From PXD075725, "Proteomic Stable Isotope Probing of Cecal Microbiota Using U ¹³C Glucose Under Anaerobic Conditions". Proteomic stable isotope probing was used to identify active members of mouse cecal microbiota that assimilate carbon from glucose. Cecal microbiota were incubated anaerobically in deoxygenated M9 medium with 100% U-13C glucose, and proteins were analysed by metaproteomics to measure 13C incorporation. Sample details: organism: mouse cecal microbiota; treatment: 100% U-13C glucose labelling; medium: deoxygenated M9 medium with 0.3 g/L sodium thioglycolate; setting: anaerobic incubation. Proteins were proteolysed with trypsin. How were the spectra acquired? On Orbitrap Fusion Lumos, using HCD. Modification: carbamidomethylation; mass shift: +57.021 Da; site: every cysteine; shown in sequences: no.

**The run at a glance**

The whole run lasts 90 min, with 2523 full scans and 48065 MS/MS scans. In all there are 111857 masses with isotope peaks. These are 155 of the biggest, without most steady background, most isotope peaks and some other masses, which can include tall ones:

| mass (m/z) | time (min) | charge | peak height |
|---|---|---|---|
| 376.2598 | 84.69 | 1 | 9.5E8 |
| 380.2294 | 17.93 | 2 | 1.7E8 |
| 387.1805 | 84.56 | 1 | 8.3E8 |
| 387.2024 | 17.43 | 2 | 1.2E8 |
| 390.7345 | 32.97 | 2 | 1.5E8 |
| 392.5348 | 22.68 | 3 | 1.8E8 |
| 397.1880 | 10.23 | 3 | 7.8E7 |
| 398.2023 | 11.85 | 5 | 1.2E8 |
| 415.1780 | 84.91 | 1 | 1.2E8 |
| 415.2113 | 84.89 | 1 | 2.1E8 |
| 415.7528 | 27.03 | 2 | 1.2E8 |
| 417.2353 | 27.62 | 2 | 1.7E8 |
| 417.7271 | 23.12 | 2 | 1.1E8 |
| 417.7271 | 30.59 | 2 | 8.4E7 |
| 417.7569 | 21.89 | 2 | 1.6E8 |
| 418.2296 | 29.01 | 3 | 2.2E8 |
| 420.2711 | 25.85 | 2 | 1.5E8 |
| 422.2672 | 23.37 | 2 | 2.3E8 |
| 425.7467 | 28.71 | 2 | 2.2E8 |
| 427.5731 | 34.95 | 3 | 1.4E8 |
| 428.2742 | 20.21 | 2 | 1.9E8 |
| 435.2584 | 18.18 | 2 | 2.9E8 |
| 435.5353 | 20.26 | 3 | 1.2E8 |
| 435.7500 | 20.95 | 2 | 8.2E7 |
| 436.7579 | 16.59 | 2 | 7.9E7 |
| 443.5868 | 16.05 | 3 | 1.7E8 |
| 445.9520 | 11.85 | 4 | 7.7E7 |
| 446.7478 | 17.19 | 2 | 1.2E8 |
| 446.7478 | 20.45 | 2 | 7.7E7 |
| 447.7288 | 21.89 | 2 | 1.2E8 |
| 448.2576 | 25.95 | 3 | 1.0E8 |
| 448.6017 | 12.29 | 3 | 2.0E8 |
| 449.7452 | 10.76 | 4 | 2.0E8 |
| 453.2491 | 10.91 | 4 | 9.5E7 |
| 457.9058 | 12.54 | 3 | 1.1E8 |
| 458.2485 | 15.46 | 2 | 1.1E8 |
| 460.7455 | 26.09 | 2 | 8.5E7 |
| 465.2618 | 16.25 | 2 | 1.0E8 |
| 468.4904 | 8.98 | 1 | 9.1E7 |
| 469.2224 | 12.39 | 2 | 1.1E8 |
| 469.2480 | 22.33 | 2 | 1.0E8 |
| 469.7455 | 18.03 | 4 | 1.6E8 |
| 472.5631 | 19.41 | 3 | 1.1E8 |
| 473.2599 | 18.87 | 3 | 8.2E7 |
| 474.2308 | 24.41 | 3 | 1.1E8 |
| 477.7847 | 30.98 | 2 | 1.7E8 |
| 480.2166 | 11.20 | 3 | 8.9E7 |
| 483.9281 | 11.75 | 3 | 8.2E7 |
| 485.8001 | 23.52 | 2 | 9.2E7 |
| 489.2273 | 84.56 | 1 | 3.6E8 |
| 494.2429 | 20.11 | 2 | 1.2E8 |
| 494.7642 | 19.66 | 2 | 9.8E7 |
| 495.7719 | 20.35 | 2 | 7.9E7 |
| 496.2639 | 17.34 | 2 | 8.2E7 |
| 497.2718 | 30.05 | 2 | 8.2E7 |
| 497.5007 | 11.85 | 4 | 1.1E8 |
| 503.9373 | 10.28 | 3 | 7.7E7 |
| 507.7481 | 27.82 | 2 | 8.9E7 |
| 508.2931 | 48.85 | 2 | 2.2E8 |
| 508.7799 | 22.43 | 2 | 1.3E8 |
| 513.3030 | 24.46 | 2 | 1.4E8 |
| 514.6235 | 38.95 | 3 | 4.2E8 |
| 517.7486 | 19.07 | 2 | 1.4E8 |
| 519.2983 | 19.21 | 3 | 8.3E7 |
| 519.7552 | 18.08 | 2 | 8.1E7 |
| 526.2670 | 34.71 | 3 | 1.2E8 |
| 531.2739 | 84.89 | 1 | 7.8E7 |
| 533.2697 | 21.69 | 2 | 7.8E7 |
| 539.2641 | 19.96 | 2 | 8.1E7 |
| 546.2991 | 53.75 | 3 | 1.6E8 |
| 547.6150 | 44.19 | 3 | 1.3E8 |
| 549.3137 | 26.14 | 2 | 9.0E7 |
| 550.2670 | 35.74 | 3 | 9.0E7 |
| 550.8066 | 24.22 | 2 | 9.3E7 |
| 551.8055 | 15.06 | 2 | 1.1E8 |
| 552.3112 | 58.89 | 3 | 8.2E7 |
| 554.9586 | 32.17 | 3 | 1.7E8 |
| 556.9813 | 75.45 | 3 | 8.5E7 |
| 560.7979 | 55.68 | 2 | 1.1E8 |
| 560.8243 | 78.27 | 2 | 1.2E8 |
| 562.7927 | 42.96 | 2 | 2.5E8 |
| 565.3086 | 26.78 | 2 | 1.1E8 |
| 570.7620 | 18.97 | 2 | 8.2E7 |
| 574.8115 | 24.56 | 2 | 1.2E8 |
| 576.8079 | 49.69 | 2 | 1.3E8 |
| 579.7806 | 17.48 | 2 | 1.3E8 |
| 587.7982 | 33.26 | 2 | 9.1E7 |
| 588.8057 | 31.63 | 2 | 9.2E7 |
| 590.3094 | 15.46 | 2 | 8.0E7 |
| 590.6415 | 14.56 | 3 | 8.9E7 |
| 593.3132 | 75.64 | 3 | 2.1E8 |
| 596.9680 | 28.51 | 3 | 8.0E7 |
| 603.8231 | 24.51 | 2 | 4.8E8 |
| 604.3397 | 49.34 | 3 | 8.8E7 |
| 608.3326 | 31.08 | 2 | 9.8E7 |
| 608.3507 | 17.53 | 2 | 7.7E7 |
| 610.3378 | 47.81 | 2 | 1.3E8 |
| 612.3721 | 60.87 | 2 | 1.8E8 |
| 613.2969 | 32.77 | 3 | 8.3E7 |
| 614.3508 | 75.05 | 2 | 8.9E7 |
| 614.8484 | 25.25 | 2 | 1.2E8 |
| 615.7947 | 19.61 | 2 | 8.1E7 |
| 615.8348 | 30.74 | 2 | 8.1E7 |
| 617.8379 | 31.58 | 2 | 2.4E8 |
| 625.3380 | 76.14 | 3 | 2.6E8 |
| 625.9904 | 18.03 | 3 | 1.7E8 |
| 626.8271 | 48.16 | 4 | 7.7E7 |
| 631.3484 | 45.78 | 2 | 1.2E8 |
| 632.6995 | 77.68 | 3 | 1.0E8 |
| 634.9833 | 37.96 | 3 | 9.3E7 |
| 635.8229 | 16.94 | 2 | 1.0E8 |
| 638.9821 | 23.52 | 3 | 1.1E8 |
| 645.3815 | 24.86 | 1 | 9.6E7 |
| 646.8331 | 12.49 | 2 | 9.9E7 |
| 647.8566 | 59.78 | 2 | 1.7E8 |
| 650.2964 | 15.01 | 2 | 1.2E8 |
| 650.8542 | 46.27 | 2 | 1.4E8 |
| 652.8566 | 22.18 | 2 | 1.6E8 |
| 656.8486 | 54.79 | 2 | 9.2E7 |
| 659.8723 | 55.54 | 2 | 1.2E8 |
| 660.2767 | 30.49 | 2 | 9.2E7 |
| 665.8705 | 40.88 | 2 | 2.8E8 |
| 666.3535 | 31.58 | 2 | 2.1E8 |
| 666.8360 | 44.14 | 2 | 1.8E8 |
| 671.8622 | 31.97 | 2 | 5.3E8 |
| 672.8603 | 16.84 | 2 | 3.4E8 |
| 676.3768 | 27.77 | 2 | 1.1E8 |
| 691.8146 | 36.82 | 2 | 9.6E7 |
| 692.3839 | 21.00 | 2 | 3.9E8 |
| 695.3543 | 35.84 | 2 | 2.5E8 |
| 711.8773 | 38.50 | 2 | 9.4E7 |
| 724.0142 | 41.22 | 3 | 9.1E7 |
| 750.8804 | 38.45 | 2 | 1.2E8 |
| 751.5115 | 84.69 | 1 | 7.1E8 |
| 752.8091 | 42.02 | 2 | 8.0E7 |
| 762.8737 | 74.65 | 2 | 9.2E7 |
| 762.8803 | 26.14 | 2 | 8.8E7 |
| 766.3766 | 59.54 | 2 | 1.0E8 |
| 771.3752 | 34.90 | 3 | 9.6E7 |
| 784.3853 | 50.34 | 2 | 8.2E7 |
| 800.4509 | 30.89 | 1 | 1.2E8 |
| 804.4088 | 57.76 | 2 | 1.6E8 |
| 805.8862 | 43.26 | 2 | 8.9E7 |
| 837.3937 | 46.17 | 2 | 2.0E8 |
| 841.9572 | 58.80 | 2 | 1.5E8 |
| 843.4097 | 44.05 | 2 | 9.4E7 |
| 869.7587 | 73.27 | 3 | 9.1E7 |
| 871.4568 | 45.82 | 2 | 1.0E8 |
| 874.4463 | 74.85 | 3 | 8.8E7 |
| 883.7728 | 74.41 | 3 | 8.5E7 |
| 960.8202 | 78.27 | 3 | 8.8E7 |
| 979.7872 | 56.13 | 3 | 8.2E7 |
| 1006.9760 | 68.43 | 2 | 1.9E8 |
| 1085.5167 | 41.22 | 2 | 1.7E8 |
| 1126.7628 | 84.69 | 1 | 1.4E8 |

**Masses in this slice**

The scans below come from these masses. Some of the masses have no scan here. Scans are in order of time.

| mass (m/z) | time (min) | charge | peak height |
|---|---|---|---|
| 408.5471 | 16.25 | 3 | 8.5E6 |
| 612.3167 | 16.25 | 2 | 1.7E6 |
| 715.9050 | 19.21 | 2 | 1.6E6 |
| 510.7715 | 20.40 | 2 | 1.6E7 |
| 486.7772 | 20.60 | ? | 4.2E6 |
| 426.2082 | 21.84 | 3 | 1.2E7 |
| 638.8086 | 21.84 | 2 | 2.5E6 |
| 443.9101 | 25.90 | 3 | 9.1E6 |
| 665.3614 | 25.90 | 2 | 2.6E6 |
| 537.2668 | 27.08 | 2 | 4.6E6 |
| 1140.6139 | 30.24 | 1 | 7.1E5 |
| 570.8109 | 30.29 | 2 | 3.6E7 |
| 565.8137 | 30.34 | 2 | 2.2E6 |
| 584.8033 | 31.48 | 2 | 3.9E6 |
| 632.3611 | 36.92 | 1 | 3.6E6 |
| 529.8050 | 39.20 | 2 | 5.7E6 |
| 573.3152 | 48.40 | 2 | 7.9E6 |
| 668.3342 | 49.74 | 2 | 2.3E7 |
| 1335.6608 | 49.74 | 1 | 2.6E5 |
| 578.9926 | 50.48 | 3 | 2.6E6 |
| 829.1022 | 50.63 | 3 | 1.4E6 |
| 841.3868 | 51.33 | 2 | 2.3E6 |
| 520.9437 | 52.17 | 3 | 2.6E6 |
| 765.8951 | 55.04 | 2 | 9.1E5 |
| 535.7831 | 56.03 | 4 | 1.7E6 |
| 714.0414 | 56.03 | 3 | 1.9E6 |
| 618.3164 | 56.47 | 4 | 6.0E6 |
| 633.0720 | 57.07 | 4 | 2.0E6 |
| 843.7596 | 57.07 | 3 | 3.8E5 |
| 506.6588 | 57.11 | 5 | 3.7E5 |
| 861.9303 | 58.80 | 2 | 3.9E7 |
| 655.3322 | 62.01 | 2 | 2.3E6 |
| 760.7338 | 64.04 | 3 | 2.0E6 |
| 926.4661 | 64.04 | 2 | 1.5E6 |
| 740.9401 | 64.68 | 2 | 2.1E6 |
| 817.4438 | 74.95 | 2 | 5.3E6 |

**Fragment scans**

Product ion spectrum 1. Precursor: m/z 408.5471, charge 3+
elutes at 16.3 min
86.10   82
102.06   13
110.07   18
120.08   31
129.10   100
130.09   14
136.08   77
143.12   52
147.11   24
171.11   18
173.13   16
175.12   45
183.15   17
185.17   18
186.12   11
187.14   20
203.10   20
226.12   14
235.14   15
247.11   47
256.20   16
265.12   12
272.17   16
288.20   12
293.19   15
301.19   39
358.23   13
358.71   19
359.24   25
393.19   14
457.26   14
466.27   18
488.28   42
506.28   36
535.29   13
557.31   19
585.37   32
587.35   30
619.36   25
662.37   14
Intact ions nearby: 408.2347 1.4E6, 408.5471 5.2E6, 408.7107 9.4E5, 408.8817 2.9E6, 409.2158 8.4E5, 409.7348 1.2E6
Call: EYTDKVEAIR
Posterior probability: 99%
Alternative assignments: none
Ion assignments: immonium L/I 86.10; immonium Y 136.08; y1 175.12; y4 488.28; y5 587.35; y3 359.24; y8^2+ 466.27; y8-H2O^2+ 457.26; a1 102.06; y6^2+ 358.23; a2 265.12; y2 288.20

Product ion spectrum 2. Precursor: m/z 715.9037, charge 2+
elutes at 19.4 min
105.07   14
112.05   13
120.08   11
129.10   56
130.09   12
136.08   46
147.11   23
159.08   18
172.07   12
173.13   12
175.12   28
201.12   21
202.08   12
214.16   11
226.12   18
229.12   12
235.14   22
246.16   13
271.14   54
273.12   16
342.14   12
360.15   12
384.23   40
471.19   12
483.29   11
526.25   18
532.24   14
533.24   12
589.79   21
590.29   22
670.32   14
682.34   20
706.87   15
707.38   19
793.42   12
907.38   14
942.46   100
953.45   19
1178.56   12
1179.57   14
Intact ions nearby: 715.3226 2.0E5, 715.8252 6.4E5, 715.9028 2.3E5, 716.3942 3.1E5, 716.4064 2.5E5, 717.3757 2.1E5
Call: KKVAEISWDQVK
Posterior probability: 60%
Alternative assignments: none
Ion assignments: y1-H2O 129.10; y1 147.11; y1-NH3 130.09

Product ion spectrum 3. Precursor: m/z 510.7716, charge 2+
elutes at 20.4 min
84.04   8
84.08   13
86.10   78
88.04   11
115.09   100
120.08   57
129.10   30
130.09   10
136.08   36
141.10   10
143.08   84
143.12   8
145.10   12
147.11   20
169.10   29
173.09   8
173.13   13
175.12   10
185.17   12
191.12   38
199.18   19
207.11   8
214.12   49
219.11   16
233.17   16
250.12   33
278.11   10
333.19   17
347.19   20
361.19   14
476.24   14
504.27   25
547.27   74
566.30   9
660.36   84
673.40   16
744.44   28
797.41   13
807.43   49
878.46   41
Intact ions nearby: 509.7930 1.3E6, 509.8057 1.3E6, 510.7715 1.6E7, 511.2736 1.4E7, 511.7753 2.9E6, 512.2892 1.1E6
Call: AAAFIAEAEK
Posterior probability: 99%
Alternative assignments: none
Ion assignments: a2 115.09; y6 660.36; b2 143.08; immonium L/I 86.10; y5 547.27; immonium F 120.08; b3 214.12; y7 807.43; y8 878.46; internal-AF-CO 191.12; y1-H2O 129.10; y3 347.19; y1 147.11; a4 333.19; internal-AF 219.11; b4 361.19; y4 476.24; immonium K-NH3 84.08; y1-NH3 130.09; immonium E-H2O 84.04

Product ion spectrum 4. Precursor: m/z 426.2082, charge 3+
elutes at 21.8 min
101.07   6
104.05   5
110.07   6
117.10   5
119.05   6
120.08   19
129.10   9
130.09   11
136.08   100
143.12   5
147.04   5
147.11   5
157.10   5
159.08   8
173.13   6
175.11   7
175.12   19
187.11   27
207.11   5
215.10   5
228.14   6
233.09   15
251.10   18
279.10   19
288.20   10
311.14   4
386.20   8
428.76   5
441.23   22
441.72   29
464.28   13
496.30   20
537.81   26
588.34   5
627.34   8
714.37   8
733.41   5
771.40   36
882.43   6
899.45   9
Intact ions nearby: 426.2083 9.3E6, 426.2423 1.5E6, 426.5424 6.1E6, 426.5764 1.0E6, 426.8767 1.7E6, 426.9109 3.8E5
Call: YDVQGSMAHIR
Posterior probability: 99%
Alternative assignments: none
Ion assignments: immonium Y 136.08; y7 771.40; y8-NH3^2+ 441.72; internal-DV-CO 187.11; y8-H2O^2+ 441.23; y4 496.30; y1 175.12; b2 279.10; a2 251.10; y2 288.20; y8 899.45; y5 627.34; y6 714.37; y7^2+ 386.20; y8-NH3 882.43; internal-VQ 228.14; immonium H 110.07; immonium Q 101.07; immonium M 104.05; internal-DV 215.10

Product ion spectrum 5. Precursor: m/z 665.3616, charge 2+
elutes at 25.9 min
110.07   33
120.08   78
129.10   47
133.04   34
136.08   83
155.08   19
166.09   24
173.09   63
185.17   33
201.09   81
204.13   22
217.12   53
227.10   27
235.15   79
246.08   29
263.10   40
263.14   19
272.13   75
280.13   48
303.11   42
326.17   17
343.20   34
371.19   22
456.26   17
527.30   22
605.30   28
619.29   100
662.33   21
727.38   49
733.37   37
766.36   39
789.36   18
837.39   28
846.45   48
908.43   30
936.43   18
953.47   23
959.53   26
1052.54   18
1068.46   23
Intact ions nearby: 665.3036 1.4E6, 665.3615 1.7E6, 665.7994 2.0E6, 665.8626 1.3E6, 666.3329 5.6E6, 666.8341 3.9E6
Call: VGDVILAGTHYGK
Posterior probability: 99%
Alternative assignments: none
Ion assignments: immonium Y 136.08; b3 272.13; y8 846.45; a2 129.10; y7 733.37; a4 343.20; immonium H 110.07; y9 959.53; y2 204.13; b4 371.19; y6 662.33
Apparently also in the isolation window: AEAGAQKAPEVNF (2+, m/z 666.33): y1 166.09; b2 201.09; y2 280.13; y5 605.30; b8 727.38; b10 953.47; b11 1052.54

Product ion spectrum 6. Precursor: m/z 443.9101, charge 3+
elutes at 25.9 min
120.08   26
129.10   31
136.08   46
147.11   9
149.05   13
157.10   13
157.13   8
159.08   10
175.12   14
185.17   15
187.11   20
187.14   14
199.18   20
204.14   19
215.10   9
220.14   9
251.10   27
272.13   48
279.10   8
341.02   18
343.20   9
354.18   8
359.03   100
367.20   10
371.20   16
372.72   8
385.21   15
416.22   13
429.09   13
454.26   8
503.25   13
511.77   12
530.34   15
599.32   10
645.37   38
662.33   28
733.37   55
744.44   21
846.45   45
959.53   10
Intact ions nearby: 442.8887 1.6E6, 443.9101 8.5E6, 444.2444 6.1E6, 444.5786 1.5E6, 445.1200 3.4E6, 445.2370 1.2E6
Same neutral mass as scan 5, at another charge and at about the same time. The peaks in common include scan 5's b3, y2, y6, y7, y8 and y9.
Call: VGDVILAGTHYGK
Posterior probability: 99%
Alternative assignments: none
Ion assignments: y7 733.37; b3 272.13; immonium Y 136.08; y8 846.45; a2 129.10; y6 662.33; y2-NH3 187.11; y2 204.14; internal-GDVI 385.21; b2 157.10; y3 367.20; y9 959.53; internal-GT 159.08; internal-LAGT 343.20; y1 147.11; internal-DV 215.10

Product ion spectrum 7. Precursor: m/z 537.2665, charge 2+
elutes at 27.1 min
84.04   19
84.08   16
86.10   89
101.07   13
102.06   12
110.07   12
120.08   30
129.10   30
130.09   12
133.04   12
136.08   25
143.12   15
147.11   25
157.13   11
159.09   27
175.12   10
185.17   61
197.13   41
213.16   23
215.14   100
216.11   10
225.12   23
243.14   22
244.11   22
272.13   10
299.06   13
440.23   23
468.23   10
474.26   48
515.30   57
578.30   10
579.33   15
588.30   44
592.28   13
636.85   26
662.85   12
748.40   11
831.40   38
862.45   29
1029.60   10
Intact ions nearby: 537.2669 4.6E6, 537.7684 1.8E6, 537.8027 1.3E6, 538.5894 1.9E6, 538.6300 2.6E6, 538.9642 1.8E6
Call: ELGWNPTEK
Posterior probability: 99%
Alternative assignments: none
Ion assignments: a2 215.14; immonium L/I 86.10; y4 474.26; y5 588.30; y7 831.40; y1-H2O 129.10; immonium W 159.09; y1 147.11; b2-H2O 225.12; internal-GW 244.11; b2 243.14; immonium E-H2O 84.04; immonium K-NH3 84.08; a1 102.06; y1-NH3 130.09; internal-GW-CO 216.11; b4-H2O 468.23

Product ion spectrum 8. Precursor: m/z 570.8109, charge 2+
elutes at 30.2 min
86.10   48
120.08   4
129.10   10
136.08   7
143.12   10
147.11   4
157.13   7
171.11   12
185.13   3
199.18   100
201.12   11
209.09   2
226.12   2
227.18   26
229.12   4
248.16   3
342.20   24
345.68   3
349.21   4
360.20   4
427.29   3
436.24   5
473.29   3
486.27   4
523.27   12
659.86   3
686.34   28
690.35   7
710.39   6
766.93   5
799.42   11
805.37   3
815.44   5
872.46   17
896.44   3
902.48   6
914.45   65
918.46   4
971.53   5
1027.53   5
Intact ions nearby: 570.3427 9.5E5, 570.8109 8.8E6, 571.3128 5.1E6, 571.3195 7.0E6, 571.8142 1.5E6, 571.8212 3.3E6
Call: LIDIYSSTTK
Posterior probability: 99%
Alternative assignments: none
Ion assignments: a2 199.18; y8 914.45; immonium L/I 86.10; y6 686.34; b2 227.18; b3 342.20; y5 523.27; internal-ID-CO 201.12; y7 799.42; y1-H2O 129.10; immonium Y 136.08; y4 436.24; y9 1027.53; internal-ID 229.12; y1 147.11; y3 349.21; y8-H2O 896.44; y2 248.16

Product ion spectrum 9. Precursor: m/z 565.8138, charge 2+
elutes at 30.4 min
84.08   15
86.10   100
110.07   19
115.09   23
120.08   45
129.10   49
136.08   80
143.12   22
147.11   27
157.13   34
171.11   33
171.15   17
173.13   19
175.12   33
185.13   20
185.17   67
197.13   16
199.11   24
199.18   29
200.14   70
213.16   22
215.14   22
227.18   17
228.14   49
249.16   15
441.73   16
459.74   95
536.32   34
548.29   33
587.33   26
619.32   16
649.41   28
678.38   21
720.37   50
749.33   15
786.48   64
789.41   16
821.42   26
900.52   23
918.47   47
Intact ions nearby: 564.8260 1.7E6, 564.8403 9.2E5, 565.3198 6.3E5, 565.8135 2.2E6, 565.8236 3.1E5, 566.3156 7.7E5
Call: VIPTTAPEFR
Posterior probability: 99%
Alternative assignments: none
Ion assignments: immonium L/I 86.10; y8^2+ 459.74; a2 185.17; y6 720.37; y8 918.47; immonium F 120.08; y1 175.12; y4 548.29; y7 821.42; b2 213.16; y5 619.32

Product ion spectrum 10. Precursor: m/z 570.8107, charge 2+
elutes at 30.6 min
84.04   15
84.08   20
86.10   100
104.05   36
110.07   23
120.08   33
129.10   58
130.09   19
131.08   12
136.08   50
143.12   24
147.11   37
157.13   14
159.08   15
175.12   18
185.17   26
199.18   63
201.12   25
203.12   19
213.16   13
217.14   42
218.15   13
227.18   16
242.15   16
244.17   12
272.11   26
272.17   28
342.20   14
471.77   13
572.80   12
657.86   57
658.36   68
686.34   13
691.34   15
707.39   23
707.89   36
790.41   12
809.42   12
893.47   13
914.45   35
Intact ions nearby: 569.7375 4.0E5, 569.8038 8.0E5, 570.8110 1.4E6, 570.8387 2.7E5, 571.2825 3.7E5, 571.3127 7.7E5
Same precursor as scan 8 and at about the same time. Shared peaks include scan 8's b2, b3, y1, y6 and y8.
Call: LIDIYSSTTK
Posterior probability: 99%
Alternative assignments: none
Ion assignments: immonium L/I 86.10; a2 199.18; y1-H2O 129.10; immonium Y 136.08; y1 147.11; y8 914.45; immonium K-NH3 84.08; y1-NH3 130.09; b2 227.18; b3 342.20; y6 686.34

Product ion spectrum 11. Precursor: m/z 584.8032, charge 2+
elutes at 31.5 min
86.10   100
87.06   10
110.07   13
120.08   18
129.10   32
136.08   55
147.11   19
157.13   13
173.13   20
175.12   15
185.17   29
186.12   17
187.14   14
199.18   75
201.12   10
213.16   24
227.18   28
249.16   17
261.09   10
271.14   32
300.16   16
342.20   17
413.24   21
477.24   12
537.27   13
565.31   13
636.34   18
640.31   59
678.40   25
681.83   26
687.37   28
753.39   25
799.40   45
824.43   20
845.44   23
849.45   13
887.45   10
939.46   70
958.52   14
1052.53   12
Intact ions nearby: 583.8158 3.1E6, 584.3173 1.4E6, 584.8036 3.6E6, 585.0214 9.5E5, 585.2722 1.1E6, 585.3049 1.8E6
Call: VGNVYVNFEK
Posterior probability: 99%
Alternative assignments: none
Ion assignments: immonium Y 136.08; y6 799.40; a2 129.10; b3 271.14; y1 147.11; y5 636.34; immonium F 120.08; y4 537.27; immonium N 87.06

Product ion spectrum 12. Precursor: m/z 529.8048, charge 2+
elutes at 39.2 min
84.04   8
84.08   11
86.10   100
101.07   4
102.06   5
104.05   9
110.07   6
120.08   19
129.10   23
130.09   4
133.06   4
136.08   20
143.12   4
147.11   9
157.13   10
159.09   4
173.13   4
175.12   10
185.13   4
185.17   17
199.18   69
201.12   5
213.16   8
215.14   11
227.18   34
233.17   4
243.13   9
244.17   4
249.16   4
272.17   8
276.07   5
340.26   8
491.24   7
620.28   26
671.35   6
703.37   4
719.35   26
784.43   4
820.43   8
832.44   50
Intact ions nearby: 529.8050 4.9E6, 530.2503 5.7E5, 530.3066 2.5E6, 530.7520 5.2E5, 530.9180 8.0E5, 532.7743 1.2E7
Call: LILVENMAR
Posterior probability: 90%
Alternative assignments: none
Ion assignments: immonium L/I 86.10; a2 199.18; y7 832.44; b2 227.18; y5 620.28; y6 719.35; internal-LV-CO 185.17; y1 175.12; immonium M 104.05; b3 340.26; immonium E-H2O 84.04; internal-LV 213.16; y4 491.24; immonium E 102.06

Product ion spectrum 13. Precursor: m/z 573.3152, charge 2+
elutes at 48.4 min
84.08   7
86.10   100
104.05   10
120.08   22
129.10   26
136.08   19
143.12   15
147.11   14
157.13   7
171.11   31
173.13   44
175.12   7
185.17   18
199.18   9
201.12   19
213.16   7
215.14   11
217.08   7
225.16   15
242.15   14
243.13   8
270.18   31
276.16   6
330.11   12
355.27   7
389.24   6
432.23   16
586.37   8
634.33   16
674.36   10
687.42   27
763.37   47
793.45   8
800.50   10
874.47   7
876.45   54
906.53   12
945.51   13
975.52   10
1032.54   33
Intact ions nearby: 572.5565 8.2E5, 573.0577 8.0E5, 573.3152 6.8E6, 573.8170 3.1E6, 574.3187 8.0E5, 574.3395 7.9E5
Call: IGVIENMLEK
Posterior probability: 99%
Alternative assignments: none
Ion assignments: immonium L/I 86.10; y7 876.45; y6 763.37; y9 1032.54; b3 270.18; b2 171.11; y1-H2O 129.10; internal-VI-CO 185.17; y5 634.33; a2 143.12; y1 147.11; internal-IE-CO 215.14; y8 975.52; immonium M 104.05; internal-IE 243.13; immonium K-NH3 84.08; internal-VI 213.16; y3 389.24; y2 276.16

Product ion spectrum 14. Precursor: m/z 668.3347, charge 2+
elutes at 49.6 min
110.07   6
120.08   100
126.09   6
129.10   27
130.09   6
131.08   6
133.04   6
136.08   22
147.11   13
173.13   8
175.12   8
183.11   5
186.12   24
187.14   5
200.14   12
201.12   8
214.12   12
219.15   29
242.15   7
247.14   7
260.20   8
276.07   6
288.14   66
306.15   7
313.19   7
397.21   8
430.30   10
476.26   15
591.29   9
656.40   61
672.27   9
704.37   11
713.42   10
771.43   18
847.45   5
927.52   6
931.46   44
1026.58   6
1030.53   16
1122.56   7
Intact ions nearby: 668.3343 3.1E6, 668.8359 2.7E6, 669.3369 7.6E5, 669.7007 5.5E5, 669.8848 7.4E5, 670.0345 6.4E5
Call: GTFVCDPEGLIK
Posterior probability: 99%
Alternative assignments: none
Ion assignments: immonium F 120.08; b3-H2O 288.14; y6 656.40; y8 931.46; internal-FV-CO 219.15; y1-H2O 129.10; y7 771.43; y9 1030.53; y1 147.11; y4 430.30; internal-PEGL 397.21; y2 260.20; b3 306.15; internal-FV 247.14; y1-NH3 130.09; internal-CD 276.07; a2 131.08; immonium C(cam) 133.04

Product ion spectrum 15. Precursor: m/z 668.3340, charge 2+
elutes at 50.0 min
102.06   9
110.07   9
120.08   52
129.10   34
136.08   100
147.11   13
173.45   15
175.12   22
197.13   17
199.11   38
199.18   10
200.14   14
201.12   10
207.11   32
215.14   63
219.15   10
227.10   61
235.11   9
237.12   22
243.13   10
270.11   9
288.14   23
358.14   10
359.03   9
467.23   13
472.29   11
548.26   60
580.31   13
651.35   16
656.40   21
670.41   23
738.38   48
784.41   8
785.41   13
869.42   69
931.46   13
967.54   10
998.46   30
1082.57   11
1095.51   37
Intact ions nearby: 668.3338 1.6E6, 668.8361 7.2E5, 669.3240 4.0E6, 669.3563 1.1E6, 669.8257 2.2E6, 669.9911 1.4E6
Same precursor as scan 14 and at about the same time. Shared peaks include that scan's y1, y6 and y8.
Call: GTFVCDPEGLIK
Posterior probability: 90%
Alternative assignments: none
Ion assignments: immonium F 120.08; y1-H2O 129.10; b3-H2O 288.14; y6 656.40; y8 931.46; y1 147.11; immonium E 102.06

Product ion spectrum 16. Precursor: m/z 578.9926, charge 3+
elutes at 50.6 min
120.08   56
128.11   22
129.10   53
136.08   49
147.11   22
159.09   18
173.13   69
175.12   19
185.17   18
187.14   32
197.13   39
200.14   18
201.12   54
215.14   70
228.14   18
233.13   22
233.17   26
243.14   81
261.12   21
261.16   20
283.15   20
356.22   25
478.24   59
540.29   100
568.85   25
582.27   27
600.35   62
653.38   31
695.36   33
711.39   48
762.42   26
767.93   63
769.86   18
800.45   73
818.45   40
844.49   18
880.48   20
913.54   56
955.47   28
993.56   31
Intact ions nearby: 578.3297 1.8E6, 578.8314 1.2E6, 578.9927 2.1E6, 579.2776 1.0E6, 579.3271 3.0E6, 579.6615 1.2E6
Call: VTINSNILDDKVLYK
Posterior probability: 90%
Alternative assignments: none
Ion assignments: a2 173.13; y13^2+ 767.93; b2 201.12; y1-H2O 129.10; immonium Y 136.08; y12^2+ 711.39; y14^2+ 818.45; y8 993.56; y1 147.11; y7 880.48

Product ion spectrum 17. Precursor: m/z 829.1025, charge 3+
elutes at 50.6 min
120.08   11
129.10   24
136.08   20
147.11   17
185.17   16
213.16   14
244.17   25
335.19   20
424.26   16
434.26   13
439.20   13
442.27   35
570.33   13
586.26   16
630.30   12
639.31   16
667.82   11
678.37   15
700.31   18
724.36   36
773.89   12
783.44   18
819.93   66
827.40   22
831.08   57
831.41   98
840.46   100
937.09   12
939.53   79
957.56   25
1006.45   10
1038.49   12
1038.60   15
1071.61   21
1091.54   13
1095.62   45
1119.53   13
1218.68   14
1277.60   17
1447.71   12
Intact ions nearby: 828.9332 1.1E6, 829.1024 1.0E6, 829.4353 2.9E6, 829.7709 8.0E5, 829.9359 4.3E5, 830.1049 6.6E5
Call: VLEPHDGEELTGLGVVGNVQPTPK
Posterior probability: 99%
Alternative assignments: none
Ion assignments: y8 840.46; y9 939.53; y11 1095.62; b14^2+ 724.36; y4 442.27; y2 244.17; y1-H2O 129.10; y7 783.44; b12 1277.60; y1 147.11; b12^2+ 639.31; a2 185.17; y4-H2O 424.26; y10 1038.60; b2 213.16; b10 1119.53; y5 570.33; a10 1091.54; b12-H2O^2+ 630.30; b15^2+ 773.89; b14 1447.71; b9 1006.45
Apparently also in the isolation window: EATHFNPVDLVVSTK (2+, m/z 828.93): y3 335.19; y4 434.26; b4 439.20; b5 586.26; b6 700.31; y9 957.56; y10 1071.61; y11 1218.68

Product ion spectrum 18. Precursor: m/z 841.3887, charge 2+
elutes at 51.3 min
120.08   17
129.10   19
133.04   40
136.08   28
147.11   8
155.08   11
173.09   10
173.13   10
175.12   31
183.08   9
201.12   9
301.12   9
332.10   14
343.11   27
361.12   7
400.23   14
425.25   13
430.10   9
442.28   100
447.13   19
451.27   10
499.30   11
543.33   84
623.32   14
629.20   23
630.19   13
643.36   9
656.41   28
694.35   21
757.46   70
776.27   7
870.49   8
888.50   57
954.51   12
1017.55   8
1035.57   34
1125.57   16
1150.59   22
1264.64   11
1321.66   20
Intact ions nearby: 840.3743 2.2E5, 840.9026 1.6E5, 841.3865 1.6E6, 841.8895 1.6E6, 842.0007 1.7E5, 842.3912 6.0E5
Call: EACGNDFMTITPGIR
Posterior probability: 99%
Alternative assignments: none
Ion assignments: y4 442.28; y5 543.33; y7 757.46; y8 888.50; immonium C(cam) 133.04; y9 1035.57; y1 175.12; y6 656.41; b3-H2O 343.11; b6-H2O 629.20; y10 1150.59; y12 1321.66; internal-CGND 447.13; immonium F 120.08; internal-CGN 332.10; y4-NH3 425.25; internal-PG 155.08; y11 1264.64; a2 173.09; b2-H2O 183.08; y9-H2O 1017.55; y8-H2O 870.49; b3 361.12; b7-H2O 776.27

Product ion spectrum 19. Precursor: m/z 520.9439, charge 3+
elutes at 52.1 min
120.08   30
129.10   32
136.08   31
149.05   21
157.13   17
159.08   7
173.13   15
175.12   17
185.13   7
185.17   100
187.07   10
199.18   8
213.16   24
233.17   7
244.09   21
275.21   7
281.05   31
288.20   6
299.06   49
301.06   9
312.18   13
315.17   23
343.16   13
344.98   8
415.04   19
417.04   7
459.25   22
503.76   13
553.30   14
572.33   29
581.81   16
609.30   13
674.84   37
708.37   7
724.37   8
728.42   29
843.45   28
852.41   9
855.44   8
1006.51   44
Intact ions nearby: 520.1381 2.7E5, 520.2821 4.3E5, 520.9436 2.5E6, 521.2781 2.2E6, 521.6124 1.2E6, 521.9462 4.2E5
Call: LVGEGVYDGVLFHR
Posterior probability: 99%
Alternative assignments: none
Ion assignments: a2 185.17; y8 1006.51; y12^2+ 674.84; immonium Y 136.08; immonium F 120.08; y6 728.42; y4 572.33; y7 843.45; b2 213.16; y3 459.25; internal-GEG 244.09; y1 175.12; y10^2+ 581.81; y9^2+ 553.30; y2 312.18; internal-VGEG 343.16; y8^2+ 503.76; internal-GE 187.07; y13^2+ 724.37; internal-GE-CO 159.08

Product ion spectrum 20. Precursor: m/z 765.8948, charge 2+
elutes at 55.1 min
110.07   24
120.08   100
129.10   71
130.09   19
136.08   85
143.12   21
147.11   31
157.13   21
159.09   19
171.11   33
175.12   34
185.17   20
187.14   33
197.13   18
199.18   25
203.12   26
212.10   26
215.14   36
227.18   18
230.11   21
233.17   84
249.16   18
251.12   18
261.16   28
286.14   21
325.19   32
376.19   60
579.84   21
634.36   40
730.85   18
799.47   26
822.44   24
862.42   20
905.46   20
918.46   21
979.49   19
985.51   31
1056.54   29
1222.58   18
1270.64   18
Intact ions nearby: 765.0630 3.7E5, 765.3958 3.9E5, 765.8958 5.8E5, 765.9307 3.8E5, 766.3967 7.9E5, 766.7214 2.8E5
Call: FIDVAYSTPNYLK
Posterior probability: 99%
Alternative assignments: none
Ion assignments: immonium F 120.08; immonium Y 136.08; a2 233.17; y1-H2O 129.10; b3 376.19; y5 634.36; internal-VA 171.11; y1 147.11; y8 985.51; y9 1056.54; b2 261.16; internal-PN 212.10; y7 822.44; internal-DVA 286.14; internal-VA-CO 143.12; y1-NH3 130.09; y11 1270.64

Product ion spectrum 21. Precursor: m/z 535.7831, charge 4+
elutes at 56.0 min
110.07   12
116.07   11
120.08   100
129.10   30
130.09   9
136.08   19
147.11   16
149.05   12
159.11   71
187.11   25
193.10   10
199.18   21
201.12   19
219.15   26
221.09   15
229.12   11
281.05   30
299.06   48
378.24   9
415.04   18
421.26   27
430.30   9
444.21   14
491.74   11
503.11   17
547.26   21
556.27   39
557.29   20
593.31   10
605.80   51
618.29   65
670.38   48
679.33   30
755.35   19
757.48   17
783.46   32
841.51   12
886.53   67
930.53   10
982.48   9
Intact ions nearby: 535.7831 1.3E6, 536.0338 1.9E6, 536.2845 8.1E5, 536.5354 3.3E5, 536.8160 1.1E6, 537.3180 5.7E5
Call: LIKEADIFVENLHPGAMDK
Posterior probability: 90%
Alternative assignments: none
Ion assignments: immonium F 120.08; y6 618.29; y11^2+ 605.80; b6 670.38; y10^2+ 556.27; b7 783.46; y1-H2O 129.10; y12^2+ 679.33; a2 199.18; y10-H2O^2+ 547.26; y7 755.35; internal-DI-CO 201.12; y1 147.11; internal-KEAD 444.21; immonium H 110.07; y9^2+ 491.74; internal-DI 229.12; b8 930.53; y1-NH3 130.09; y9 982.48

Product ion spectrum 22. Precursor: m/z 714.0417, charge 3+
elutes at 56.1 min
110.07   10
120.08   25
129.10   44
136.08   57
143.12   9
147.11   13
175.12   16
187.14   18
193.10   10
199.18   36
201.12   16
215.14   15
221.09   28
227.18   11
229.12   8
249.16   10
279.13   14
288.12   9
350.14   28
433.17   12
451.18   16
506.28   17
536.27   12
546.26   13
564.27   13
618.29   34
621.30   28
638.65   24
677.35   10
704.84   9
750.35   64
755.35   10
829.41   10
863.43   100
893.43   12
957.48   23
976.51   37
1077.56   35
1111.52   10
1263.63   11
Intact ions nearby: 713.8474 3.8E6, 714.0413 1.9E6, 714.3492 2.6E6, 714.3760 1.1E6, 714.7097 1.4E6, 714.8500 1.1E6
Same neutral mass as scan 21, in a different charge state and at about the same time. The peaks in common include that scan's y1, y6 and y7.
Call: LIKEADIFVENLHPGAMDK
Posterior probability: 90%
Alternative assignments: none
Ion assignments: y1-H2O 129.10; a2 199.18; y6 618.29; immonium F 120.08; y17^3+ 638.65; y17^2+ 957.48; y1 147.11; y16^2+ 893.43; b2 227.18; y7 755.35; immonium H 110.07; y10 1111.52
Apparently also in the isolation window: YGETLLEDSMIR (2+, m/z 713.85): y1 175.12; b2 221.09; b3 350.14; b4 451.18; y4 506.28; b5 564.27; y5 621.30; b6 677.35; y6 750.35; y7 863.43; y8 976.51; y9 1077.56; y11 1263.63

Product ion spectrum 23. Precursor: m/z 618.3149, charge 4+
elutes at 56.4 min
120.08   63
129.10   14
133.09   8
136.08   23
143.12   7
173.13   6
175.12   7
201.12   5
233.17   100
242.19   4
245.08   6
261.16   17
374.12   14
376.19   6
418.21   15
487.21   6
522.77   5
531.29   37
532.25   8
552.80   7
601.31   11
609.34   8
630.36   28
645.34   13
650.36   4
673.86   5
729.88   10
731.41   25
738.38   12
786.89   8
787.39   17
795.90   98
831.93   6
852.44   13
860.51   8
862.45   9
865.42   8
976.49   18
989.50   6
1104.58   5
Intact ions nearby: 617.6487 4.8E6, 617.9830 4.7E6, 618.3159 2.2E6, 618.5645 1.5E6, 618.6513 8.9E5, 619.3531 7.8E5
Call: RPYDIYGFSGIPHHMLIGPDGK
Posterior probability: 90%
Alternative assignments: none
Ion assignments: immonium F 120.08; immonium Y 136.08; y1-H2O 129.10; b5 645.34; y11^2+ 601.31; y14^2+ 729.88; b7 865.42; b4 532.25; y16^2+ 831.93

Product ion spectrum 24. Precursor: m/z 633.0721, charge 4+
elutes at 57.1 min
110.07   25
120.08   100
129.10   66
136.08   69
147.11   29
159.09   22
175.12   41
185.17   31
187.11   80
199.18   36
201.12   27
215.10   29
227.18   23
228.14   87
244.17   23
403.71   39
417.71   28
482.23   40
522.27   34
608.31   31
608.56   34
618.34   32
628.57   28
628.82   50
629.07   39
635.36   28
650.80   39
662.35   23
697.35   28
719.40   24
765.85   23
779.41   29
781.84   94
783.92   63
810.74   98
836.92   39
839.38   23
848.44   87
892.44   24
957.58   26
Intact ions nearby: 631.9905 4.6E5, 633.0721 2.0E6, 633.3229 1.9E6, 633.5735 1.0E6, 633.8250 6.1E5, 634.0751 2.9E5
Call: VPRPSCHEEQIREYLLEFAR
Posterior probability: 90%
Alternative assignments: none
Ion assignments: immonium F 120.08; y19^3+ 810.74; y13^2+ 848.44; immonium Y 136.08; y12^2+ 783.92; p-NH3^4+ 628.82; y1 175.12; b8^2+ 482.23; p-NH3^4+ M+1 629.07; internal-LL-CO 199.18; y4 522.27; y19^4+ M+1 608.56; y19^4+ 608.31; y5 635.36; p-H2O^4+ 628.57; b6 697.35; b7^2+ 417.71; immonium H 110.07; y11^2+ 719.40; internal-LL 227.18

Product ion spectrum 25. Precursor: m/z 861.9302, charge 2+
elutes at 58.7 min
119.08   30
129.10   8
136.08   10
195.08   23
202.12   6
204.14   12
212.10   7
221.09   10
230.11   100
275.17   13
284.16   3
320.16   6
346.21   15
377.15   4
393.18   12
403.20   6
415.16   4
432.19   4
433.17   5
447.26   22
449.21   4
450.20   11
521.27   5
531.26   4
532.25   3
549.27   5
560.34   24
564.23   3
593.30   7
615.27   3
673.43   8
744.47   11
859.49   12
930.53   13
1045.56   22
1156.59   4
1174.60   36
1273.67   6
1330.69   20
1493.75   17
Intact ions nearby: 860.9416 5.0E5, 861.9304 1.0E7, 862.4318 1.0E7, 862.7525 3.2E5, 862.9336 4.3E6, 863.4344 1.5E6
Call: unknown

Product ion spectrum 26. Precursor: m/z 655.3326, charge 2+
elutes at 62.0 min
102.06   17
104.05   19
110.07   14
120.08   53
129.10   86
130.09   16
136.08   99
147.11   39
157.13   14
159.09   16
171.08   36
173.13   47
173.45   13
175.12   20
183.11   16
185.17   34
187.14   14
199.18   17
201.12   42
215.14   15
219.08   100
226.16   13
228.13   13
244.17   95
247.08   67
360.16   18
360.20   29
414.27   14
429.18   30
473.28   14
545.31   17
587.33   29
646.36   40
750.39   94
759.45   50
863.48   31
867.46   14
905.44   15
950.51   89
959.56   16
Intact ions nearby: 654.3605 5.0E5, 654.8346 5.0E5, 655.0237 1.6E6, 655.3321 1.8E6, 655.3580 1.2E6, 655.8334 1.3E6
Call: DMLSIYNLGAGR
Posterior probability: 99%
Alternative assignments: none
Ion assignments: a2 219.08; immonium Y 136.08; y7 750.39; y9 950.51; b2 247.08; internal-LS-CO 173.13; internal-LS 201.12; y8 863.48; b4-H2O 429.18; y6 587.33; y4 360.20; y1 175.12; immonium M 104.05; b3 360.16; internal-LS-H2O 183.11; y5 473.28; internal-NL 228.13

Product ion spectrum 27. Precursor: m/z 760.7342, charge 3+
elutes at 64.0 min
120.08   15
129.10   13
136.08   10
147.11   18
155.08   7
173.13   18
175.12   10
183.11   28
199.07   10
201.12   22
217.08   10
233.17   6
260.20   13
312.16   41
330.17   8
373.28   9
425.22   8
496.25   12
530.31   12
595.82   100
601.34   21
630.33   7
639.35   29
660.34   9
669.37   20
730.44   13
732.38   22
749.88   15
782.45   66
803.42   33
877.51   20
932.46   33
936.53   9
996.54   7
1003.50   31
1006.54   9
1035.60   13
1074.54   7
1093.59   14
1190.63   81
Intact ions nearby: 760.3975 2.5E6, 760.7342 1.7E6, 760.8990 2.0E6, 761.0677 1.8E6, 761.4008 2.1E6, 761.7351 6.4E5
Call: NADRVILPGVGNAAEAMANLQR
Posterior probability: 99%
Alternative assignments: none
Ion assignments: b7 782.45; y7 803.42; y8 932.46; y9 1003.50; b13^2+ 639.35; y6 732.38; y5 601.34; b6 669.37; y15^2+ 749.88; b10 1035.60; internal-PGVGNA 496.25; y4 530.31; y1 175.12; b9 936.53; internal-PGVGN 425.22; y10 1074.54
Apparently also in the isolation window: LSEPSEFEDIIIK (2+, m/z 760.40): y1 147.11; b2 201.12; y2 260.20; b3 330.17; y3 373.28; y6 730.44; y7 877.51; y8 1006.54; y9 1093.59; y10 1190.63

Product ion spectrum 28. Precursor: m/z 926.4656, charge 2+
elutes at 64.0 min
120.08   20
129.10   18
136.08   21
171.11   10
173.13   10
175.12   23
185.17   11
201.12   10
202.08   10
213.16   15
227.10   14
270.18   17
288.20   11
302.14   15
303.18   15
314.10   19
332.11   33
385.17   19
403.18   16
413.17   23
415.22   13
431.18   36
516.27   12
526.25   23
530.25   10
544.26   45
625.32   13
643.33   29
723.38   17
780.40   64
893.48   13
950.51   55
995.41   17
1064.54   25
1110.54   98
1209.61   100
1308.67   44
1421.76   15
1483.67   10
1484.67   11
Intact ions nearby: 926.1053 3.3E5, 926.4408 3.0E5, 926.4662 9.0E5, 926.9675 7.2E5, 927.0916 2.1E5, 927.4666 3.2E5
Call: ESDVLVVCGIGGSYLGAR
Posterior probability: 99%
Alternative assignments: none
Ion assignments: y12 1209.61; y11 1110.54; y8 780.40; y10 950.51; b5 544.26; y13 1308.67; b4 431.18; b3 332.11; b6 643.33; b5-H2O 526.25; b4-H2O 413.17; y1 175.12; immonium Y 136.08; b3-H2O 314.10; y7 723.38; a4 403.18; internal-VL 213.16; y3 303.18; internal-SDV 302.14; y14 1421.76; b6-H2O 625.32; y9 893.48; internal-SDVL 415.22; a5 516.27; internal-VL-CO 185.17; internal-GI 171.11; internal-GGS 202.08

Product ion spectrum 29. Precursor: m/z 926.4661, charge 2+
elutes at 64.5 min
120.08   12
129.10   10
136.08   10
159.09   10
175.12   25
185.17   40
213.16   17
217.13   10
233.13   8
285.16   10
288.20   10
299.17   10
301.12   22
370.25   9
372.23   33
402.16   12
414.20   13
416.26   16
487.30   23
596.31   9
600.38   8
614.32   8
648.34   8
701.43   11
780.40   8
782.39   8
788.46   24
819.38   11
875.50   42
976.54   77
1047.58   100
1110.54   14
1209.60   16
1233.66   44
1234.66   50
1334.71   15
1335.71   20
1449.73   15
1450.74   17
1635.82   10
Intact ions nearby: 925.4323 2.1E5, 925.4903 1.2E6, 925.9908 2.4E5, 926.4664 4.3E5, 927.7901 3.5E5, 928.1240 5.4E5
Same precursor as scan 28 and at about the same time. The peaks in common include scan 28's y1, y8, y11 and y12.
Call: ESDVLVVCGIGGSYLGAR
Posterior probability: 65%
Alternative assignments: none
Ion assignments: y1 175.12; y4 416.26; y12 1209.60; y11 1110.54; immonium Y 136.08; y12-H2O^2+ 596.31; y8 780.40

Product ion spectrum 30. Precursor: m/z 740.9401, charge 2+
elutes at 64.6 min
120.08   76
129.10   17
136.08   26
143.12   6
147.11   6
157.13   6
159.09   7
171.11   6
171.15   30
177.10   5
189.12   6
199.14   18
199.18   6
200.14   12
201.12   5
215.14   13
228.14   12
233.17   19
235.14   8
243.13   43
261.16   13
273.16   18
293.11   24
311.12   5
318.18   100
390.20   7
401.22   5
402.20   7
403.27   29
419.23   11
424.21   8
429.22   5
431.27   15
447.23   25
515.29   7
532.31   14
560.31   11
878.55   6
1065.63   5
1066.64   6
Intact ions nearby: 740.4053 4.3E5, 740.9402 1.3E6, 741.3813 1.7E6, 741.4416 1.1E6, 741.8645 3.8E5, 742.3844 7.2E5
Call: VVTDPIKLQALNLG
Posterior probability: 70%
Alternative assignments: none
Ion assignments: a2 171.15; b2 199.14; y2-H2O 171.11; y10 1066.64; y2 189.12; b10 1065.63

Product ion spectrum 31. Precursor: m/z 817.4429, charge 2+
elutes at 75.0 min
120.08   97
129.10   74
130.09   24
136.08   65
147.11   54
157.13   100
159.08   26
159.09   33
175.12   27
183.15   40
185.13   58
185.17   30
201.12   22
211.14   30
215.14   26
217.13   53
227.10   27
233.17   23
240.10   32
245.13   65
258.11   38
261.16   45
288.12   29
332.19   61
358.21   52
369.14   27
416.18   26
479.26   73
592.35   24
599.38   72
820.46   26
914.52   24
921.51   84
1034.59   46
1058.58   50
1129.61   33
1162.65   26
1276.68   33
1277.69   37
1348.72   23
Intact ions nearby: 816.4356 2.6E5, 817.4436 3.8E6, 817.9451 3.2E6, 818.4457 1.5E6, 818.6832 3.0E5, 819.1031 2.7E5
Call: FPIFAGSTDVPELLK
Posterior probability: 99%
Alternative assignments: none
Ion assignments: immonium F 120.08; y1-H2O 129.10; y5 599.38; b2 245.13; y1 147.11; a2 217.13; b3 358.21; y10 1058.58; y12 M+1 1277.69; y12 1276.68; y11 1129.61; y8 914.52; y1-NH3 130.09

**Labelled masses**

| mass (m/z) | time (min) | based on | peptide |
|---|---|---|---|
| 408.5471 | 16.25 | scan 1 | EYTDKVEAIR |
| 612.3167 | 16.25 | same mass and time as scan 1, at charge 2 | EYTDKVEAIR |
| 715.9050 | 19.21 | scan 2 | KKVAEISWDQVK (uncertain) |
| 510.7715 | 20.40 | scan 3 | AAAFIAEAEK |
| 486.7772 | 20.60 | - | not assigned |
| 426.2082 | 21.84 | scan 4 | YDVQGSMAHIR |
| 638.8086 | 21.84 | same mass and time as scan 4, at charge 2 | YDVQGSMAHIR |
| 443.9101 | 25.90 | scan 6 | VGDVILAGTHYGK |
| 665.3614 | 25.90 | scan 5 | VGDVILAGTHYGK |
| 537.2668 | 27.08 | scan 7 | ELGWNPTEK |
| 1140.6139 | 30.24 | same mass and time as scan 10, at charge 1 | LIDIYSSTTK |
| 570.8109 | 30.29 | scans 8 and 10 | LIDIYSSTTK |
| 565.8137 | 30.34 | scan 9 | VIPTTAPEFR |
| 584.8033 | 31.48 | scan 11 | VGNVYVNFEK |
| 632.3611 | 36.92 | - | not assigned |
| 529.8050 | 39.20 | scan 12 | LILVENMAR |
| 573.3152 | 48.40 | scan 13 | IGVIENMLEK |
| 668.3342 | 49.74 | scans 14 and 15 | GTFVCDPEGLIK |
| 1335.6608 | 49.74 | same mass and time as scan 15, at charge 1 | GTFVCDPEGLIK |
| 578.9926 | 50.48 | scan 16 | VTINSNILDDKVLYK |
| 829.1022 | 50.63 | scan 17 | VLEPHDGEELTGLGVVGNVQPTPK |
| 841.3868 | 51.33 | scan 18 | EACGNDFMTITPGIR |
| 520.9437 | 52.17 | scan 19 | LVGEGVYDGVLFHR |
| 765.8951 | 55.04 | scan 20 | FIDVAYSTPNYLK |
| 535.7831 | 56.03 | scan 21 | LIKEADIFVENLHPGAMDK |
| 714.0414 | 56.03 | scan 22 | LIKEADIFVENLHPGAMDK |
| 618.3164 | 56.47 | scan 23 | RPYDIYGFSGIPHHMLIGPDGK |
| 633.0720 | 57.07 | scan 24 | VPRPSCHEEQIREYLLEFAR |
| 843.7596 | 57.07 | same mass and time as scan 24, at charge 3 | VPRPSCHEEQIREYLLEFAR |
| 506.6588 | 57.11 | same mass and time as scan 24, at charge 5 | VPRPSCHEEQIREYLLEFAR |
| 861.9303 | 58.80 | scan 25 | not assigned |
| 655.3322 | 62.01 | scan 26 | DMLSIYNLGAGR |
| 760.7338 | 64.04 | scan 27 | NADRVILPGVGNAAEAMANLQR |
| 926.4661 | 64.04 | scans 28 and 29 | ESDVLVVCGIGGSYLGAR |
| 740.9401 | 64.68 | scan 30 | VVTDPIKLQALNLG (uncertain) |
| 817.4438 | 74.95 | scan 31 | FPIFAGSTDVPELLK |